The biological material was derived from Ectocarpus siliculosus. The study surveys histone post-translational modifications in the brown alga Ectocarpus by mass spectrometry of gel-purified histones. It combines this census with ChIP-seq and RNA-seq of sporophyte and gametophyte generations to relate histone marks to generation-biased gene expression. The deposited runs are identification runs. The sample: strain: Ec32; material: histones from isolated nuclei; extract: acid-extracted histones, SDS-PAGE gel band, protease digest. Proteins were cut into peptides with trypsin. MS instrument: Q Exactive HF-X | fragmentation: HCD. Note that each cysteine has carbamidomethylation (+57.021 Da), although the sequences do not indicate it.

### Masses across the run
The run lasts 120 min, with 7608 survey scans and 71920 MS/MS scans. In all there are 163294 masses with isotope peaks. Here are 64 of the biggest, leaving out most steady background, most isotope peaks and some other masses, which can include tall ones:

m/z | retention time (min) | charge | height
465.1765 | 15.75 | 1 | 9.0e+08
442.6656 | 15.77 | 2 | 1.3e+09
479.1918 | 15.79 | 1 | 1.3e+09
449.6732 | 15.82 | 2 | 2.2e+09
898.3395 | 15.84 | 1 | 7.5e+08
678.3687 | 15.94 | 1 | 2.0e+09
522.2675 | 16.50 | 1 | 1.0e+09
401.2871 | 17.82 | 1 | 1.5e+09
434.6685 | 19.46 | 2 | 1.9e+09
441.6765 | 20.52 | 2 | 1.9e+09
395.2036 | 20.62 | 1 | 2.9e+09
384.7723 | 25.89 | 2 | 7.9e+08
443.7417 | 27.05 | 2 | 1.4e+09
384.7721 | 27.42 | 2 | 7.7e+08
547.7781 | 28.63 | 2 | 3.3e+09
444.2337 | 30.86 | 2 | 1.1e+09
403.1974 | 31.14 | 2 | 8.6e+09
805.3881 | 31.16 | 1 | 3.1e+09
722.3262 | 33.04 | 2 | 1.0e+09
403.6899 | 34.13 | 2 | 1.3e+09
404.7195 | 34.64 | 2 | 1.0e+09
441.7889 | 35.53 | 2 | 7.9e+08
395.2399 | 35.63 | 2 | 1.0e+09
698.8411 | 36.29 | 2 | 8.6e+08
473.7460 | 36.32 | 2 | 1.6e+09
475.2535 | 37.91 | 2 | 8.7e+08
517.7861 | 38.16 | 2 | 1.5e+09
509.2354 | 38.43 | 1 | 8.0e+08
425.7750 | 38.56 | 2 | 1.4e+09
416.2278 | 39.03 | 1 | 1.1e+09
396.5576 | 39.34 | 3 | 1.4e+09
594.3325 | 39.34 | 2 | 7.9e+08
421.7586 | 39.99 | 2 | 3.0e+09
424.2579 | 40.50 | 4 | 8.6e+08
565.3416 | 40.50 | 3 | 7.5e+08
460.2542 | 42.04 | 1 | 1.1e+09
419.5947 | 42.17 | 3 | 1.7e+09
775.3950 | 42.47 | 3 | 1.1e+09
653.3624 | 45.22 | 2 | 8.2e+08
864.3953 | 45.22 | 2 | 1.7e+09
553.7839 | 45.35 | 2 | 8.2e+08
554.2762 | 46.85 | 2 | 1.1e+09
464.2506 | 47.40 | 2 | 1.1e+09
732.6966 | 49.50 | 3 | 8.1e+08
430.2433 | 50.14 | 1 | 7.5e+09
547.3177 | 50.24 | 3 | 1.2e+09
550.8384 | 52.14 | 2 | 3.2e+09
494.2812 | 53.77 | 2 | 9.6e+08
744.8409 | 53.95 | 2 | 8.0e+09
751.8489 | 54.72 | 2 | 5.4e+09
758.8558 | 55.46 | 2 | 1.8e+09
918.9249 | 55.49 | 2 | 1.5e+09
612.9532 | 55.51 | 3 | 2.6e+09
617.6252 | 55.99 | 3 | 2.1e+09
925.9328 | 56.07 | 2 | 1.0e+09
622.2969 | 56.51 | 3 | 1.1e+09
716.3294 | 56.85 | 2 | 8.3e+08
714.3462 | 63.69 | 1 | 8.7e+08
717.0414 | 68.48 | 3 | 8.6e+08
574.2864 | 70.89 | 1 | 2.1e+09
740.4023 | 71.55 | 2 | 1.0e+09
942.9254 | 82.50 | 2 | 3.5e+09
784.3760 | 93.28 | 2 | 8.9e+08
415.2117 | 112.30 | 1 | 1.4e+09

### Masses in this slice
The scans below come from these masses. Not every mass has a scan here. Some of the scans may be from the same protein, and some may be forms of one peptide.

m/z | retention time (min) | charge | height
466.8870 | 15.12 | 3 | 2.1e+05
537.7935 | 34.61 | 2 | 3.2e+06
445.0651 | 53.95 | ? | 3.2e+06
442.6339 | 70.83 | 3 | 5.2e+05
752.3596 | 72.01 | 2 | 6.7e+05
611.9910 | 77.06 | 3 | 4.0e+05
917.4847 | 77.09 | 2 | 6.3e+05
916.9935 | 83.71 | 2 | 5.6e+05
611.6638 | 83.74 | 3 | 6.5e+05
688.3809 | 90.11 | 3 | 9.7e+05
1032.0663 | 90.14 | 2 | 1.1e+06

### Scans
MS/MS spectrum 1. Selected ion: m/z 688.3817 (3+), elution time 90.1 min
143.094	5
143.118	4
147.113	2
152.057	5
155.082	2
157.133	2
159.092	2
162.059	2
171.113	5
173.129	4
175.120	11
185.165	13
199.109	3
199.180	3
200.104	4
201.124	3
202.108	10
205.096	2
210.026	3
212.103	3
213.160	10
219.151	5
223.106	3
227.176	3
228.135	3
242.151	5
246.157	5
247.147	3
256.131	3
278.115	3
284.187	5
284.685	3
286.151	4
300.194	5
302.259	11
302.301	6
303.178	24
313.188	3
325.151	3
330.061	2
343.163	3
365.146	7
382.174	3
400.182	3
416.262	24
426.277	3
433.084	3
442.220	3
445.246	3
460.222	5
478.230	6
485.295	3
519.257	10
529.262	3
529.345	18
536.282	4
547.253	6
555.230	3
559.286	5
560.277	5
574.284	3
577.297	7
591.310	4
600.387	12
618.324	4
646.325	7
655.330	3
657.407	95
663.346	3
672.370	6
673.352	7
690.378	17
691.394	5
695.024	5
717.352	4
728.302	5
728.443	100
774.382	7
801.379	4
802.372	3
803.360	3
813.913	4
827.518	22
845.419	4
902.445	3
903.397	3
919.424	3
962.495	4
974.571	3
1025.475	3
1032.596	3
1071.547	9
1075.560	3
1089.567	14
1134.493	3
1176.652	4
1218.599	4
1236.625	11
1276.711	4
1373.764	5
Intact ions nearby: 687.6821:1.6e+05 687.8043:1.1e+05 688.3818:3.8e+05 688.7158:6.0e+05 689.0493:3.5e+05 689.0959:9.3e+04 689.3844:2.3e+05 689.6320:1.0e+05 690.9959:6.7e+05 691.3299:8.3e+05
Fragment assignments: 175.12 y1 +R | 246.16 y2 +A | 303.18 y3 +G | 416.26 y4 +L | 529.35 y5 +L | 600.39 y6 +A | 657.41 y7 +G | 728.44 y8 +A | 827.52 y9 +V | 974.57 y10 +F | 1276.71 y14 | 1373.76 y15 +P | 213.16 b2 +VL | 300.19 b3 +S | 577.30 b5 +YN | 690.38 b6 +L | 1089.57 b11 | 1236.63 b12 +F | 286.15 y3-NH3 | 445.25 b4-H2O | 559.29 b5-H2O | 560.28 b5-NH3 | 672.37 b6-H2O | 673.35 b6-NH3 | 1071.55 b11-H2O | 1218.60 b12-H2O | 185.17 a2 | 143.12 int. VA-CO | 171.11 int. VA | 173.13 int. LS-CO | 199.11 int. PT | 199.18 int. LL-CO | 200.10 int. AGA | 201.12 int. LS | 205.10 int. GF | 219.15 int. FV-CO | 227.18 int. LL | 228.14 int. NL | 242.15 int. GAL | 247.15 int. FV | 256.13 int. PTG | 278.12 int. YN | 313.19 int. AGAL | 343.16 int. PTGS | 365.15 int. SYN | 400.18 int. PTGSG | 478.23 int. LSYN | 547.25 int. PTGSGF
Peptide: VLSYNLPTGSGFVAGALLGAR
Estimated confidence: 0.99

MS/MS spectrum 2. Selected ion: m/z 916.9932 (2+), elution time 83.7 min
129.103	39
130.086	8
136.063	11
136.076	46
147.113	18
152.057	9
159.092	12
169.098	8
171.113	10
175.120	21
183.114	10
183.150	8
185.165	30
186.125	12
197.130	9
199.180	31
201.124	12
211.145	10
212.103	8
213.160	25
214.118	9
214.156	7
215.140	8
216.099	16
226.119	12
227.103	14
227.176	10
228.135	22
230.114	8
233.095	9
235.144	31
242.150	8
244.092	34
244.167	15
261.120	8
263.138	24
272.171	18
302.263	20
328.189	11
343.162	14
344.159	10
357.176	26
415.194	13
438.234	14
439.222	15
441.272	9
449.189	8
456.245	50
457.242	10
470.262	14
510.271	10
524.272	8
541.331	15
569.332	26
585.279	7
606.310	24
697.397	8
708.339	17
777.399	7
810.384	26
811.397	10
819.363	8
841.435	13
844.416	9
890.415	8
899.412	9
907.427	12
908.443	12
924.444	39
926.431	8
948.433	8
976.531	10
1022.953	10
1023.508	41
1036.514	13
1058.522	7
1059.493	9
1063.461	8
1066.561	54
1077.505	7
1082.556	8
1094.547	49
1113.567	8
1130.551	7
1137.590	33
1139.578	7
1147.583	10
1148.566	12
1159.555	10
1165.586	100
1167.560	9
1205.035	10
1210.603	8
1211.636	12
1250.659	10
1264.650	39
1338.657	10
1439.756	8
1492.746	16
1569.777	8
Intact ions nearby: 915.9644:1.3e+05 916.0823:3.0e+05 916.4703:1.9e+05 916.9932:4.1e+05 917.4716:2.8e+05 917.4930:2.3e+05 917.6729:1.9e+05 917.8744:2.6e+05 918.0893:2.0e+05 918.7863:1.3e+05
Fragment assignments: 147.11 y1 +K | 606.31 y6 | 924.44 y9 +NGF | 1023.51 y10 +V | 1094.55 y11 +A | 1165.59 y12 +A | 1264.65 y13 +V | 213.16 b2 +LV | 456.25 b4 +QD | 569.33 b5 +L | 129.10 y1-H2O | 130.09 y1-NH3 | 907.43 y9-NH3 | 1147.58 y12-H2O | 1148.57 y12-NH3 | 438.23 b4-H2O | 439.22 b4-NH3 | 185.17 a2 | 541.33 a5 | 242.15 int. VAA | 328.19 int. DLV | 343.16 int. VQD | 357.18 int. QDL
Peptide: LVQDLVAAVNGFGSDVTK
Estimated confidence: 0.99

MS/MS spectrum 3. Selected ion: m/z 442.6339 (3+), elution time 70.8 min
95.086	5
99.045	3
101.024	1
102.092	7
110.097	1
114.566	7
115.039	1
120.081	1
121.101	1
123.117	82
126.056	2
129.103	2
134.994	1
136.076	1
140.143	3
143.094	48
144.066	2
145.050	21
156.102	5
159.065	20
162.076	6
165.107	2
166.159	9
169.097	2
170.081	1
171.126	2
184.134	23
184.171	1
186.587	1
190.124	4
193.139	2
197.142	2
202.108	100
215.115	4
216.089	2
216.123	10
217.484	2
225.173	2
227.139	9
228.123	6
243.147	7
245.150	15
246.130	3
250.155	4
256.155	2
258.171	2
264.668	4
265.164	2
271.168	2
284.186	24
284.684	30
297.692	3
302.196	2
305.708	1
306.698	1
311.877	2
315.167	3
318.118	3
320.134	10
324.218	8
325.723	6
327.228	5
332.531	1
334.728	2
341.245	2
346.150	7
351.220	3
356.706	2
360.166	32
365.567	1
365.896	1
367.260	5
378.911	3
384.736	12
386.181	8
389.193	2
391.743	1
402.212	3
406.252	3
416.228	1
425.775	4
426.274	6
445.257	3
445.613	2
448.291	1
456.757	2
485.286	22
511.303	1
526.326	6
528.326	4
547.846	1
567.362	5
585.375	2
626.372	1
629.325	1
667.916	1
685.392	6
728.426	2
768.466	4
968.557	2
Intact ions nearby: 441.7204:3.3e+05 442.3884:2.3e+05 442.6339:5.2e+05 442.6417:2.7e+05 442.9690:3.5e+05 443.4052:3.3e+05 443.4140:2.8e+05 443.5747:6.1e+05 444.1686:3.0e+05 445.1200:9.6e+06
Fragment assignments: no ion series assigned
Peptide: unknown

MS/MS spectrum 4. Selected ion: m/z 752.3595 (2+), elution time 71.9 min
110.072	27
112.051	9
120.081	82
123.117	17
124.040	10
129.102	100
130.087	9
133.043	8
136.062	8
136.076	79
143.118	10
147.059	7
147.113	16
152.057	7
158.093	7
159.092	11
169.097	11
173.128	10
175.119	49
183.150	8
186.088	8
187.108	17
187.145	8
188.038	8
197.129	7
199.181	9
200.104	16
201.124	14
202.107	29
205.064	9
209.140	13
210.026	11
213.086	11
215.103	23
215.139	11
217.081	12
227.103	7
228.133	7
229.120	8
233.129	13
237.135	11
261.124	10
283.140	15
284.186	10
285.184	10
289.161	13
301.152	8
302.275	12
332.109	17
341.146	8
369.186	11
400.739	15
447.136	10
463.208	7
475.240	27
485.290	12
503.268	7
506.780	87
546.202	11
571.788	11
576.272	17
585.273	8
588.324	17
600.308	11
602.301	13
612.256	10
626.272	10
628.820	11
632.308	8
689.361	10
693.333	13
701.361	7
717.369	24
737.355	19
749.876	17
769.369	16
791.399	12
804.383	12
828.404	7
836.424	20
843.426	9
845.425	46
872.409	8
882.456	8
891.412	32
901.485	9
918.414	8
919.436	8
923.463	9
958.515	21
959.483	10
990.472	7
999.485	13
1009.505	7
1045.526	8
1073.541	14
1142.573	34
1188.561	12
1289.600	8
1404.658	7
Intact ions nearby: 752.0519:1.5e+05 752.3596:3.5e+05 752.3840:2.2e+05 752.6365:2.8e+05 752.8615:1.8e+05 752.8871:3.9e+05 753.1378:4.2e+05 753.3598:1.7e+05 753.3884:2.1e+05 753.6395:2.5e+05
Fragment assignments: 175.12 y1 +R | 289.16 y2 +N | 475.24 y3 +W | 588.32 y4 +L | 717.37 y5 +E | 845.43 y6 +Q | 958.52 y7 +I | 1073.54 y8 +D | 1188.56 y9 +D | 1289.60 y10 +T | 215.10 b2 +VD | 546.20 b5 +TDD | 158.09 y1-NH3 | 828.40 y6-NH3 | 187.11 a2 | 159.09 imm W
Peptide: VDTDDIQELWNR
Estimated confidence: 0.99

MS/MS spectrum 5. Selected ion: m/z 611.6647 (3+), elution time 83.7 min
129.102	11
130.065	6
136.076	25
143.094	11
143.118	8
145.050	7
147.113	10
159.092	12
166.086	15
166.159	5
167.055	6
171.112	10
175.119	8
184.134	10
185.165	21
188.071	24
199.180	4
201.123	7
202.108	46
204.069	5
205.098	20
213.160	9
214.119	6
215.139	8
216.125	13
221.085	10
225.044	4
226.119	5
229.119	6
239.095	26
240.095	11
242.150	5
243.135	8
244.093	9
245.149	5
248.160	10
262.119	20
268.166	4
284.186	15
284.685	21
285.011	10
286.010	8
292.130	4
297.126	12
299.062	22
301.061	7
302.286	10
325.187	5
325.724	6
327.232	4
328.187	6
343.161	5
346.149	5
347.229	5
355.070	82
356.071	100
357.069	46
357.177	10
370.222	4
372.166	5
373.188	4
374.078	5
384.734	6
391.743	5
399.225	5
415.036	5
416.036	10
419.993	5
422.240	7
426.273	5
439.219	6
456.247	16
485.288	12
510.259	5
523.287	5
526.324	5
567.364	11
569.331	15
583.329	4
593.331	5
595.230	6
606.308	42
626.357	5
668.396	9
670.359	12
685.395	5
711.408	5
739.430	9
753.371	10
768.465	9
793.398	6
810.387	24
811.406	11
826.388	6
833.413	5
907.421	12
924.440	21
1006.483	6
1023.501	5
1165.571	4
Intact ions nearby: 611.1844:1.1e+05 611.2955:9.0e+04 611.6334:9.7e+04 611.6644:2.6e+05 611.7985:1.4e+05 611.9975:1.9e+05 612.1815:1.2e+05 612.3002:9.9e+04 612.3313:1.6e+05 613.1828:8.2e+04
The same neutral mass as scan 2, at another charge and at about the same time. The peaks in common include scan 2's b2, b4, b5, y1, y6, y9, y10 and y12.
Fragment assignments: 147.11 y1 +K | 248.16 y2 +T | 347.23 y3 +V | 606.31 y6 +GSD | 753.37 y7 +F | 810.39 y8 +G | 924.44 y9 +N | 1023.50 y10 +V | 1165.57 y12 +AA | 213.16 b2 +LV | 456.25 b4 +QD | 569.33 b5 +L | 668.40 b6 +V | 739.43 b7 +A | 129.10 y1-H2O | 907.42 y9-NH3 | 1006.48 y10-NH3 | 439.22 b4-NH3 | 185.17 a2
Peptide: LVQDLVAAVNGFGSDVTK
Estimated confidence: 0.99

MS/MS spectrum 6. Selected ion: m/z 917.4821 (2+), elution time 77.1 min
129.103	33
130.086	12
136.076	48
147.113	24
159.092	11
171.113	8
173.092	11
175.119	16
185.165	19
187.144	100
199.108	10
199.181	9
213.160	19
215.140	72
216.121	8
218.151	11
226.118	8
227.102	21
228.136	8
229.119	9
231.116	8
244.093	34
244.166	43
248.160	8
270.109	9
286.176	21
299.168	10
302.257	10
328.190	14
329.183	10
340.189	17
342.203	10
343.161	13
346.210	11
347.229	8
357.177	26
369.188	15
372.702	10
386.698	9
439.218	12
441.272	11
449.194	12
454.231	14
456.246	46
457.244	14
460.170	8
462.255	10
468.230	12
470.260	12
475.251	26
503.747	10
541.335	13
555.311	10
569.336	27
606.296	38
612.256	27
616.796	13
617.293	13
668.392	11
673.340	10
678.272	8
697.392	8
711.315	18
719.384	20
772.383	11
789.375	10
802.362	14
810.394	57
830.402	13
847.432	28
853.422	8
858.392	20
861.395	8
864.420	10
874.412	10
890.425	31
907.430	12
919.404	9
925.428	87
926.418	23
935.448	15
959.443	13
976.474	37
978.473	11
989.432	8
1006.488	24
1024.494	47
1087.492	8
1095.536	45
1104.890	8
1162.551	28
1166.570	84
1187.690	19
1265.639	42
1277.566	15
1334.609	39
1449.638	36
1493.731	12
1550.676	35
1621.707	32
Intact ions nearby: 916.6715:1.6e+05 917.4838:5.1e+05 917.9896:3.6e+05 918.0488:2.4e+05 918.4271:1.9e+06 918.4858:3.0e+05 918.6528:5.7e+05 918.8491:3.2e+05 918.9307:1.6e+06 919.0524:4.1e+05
Compared with scan 5, this peptide measures about 0.98 Da heavier. The peaks in common include scan 5's b2, b4, b5, b6, y1, y2, y3 and y8. Shifted by that mass: that scan's y9 to 925.43, y10 to 1024.49, y12 to 1166.57.
Fragment assignments: 147.11 y1 +K | 248.16 y2 +T | 347.23 y3 +V | 462.26 y4 +D | 810.39 y8 | 925.43 y9 +N(+0.98) | 1024.49 y10 +V | 1095.54 y11 +A | 1166.57 y12 +A | 1265.64 y13 +V | 1493.73 y15 +DL | 213.16 b2 +LV | 456.25 b4 +QD | 569.34 b5 +L | 668.39 b6 +V | 129.10 y1-H2O | 130.09 y1-NH3 | 1006.49 y10-H2O | 503.75 y10-H2O^2 | 439.22 b4-NH3 | 185.17 a2 | 541.34 a5 | 343.16 int. VQD | 357.18 int. QDL
Peptide: LVQDLVAAVN(+0.98)GFGSDVTK
Estimated confidence: 0.99

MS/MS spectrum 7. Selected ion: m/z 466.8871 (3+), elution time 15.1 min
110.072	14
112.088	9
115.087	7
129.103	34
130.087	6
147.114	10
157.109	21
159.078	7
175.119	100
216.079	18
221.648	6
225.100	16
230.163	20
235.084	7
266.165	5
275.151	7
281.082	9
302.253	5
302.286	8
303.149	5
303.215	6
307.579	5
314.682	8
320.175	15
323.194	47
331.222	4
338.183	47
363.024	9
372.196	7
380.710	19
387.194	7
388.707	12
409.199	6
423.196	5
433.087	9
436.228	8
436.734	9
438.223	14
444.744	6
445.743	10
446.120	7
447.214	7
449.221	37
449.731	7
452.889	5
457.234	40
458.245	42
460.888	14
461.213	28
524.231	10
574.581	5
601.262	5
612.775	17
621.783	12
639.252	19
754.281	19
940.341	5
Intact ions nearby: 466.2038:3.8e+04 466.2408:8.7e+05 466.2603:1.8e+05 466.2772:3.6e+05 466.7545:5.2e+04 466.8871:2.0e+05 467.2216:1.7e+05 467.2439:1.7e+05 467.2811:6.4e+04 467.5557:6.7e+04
Fragment assignments: 175.12 y1 +R | 303.22 y2 +K | 230.16 y3^2 +R | 323.19 y5^2 +AD | 380.71 y6^2 +D | 438.22 y7^2 +D | 621.78 y10^2 +HDD | 409.20 b3 +RHD | 524.23 b4 +D | 639.25 b5 +D | 754.28 b6 +D | 940.34 b8 +AD | 612.78 b10^2 +RK | 157.11 y1-H2O | 221.65 y3-NH3^2 | 314.68 y5-NH3^2 | 372.20 y6-NH3^2 | 460.89 precursor-H2O^3 | 461.21 precursor-NH3^3 | 110.07 imm H | 112.09 imm R-NH3
Peptide: RHDDDDADRKR
Estimated confidence: 0.99

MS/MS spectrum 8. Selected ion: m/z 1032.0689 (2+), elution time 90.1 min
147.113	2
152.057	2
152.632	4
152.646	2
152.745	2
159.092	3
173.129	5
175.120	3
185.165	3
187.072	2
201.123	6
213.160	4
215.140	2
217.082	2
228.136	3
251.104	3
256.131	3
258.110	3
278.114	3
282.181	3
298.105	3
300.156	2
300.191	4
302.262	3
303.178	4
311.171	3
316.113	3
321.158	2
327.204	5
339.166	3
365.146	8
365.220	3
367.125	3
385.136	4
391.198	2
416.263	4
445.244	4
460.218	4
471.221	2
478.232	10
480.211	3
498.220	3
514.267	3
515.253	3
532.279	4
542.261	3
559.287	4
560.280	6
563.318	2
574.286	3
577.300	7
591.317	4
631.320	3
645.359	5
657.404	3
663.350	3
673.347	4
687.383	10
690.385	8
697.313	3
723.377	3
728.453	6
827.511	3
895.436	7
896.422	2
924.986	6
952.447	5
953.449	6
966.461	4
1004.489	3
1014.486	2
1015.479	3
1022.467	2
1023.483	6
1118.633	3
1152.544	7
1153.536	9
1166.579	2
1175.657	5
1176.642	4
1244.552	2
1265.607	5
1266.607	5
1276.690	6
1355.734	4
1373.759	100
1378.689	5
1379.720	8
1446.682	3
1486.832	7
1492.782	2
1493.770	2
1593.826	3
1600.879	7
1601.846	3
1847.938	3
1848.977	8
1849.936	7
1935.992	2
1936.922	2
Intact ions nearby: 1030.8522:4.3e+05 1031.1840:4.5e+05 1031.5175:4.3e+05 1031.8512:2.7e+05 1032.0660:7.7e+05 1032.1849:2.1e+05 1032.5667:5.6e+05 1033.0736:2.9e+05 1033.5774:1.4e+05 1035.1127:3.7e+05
The same neutral mass as scan 1, at another charge and at about the same time. Recurring here: that scan's y1, y3, y4, y7, y8, y9, y14 and y15.
Fragment assignments: 175.12 y1 +R | 303.18 y3 +GA | 416.26 y4 +L | 657.40 y7 +GAL | 728.45 y8 +A | 827.51 y9 +V | 1118.63 y12 +SGF | 1175.66 y13 +G | 1276.69 y14 +T | 1373.76 y15 +P | 687.38 y15^2 | 1486.83 y16 +L | 1600.88 y17 +N | 213.16 b2 +VL | 300.19 b3 +S | 577.30 b5 +YN | 690.39 b6 +L | 1355.73 y15-H2O | 282.18 b3-H2O | 445.24 b4-H2O | 559.29 b5-H2O | 560.28 b5-NH3 | 185.17 a2 | 173.13 int. LS-CO | 201.12 int. LS | 228.14 int. NL | 251.10 int. SY | 256.13 int. PTG | 278.11 int. YN | 365.15 int. SYN | 391.20 int. YNL | 478.23 int. LSYN
Peptide: VLSYNLPTGSGFVAGALLGAR
Estimated confidence: 0.99
Likely co-fragmented peptide: EGESIQAALDAASPGTTILIEAGTYHEAFK [z=3] - 147.11 y1 | 187.07 b2 | 316.11 b3 | 365.22 y3 | 631.32 y5 | 895.44 y7 | 952.45 y8

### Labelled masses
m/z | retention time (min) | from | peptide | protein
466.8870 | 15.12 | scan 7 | RHDDDDADRKR | Calmodulin (D7FMI4)
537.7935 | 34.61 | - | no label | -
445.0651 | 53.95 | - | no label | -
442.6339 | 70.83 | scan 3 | no label | -
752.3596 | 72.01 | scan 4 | VDTDDIQELWNR | Calmodulin (D7FMI4)
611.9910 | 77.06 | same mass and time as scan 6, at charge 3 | LVQDLVAAVN(+0.98)GFGSDVTK | Calmodulin (D7FMI4)
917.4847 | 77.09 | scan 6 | LVQDLVAAVN(+0.98)GFGSDVTK | Calmodulin (D7FMI4)
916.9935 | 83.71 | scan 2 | LVQDLVAAVNGFGSDVTK | Calmodulin (D7FMI4)
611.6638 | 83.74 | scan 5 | LVQDLVAAVNGFGSDVTK | Calmodulin (D7FMI4)
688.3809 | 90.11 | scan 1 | VLSYNLPTGSGFVAGALLGAR | Calmodulin (D7FMI4)
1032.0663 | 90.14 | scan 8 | VLSYNLPTGSGFVAGALLGAR | Calmodulin (D7FMI4)

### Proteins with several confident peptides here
- Scans 1, 2, 4, 5, 6, 7 and 8: 4 peptides of Calmodulin (Esi_0017_0036, D7FMI4). These scans cover residues 32-42, 57-74, 176-187 and 191-211 of its 213 residues.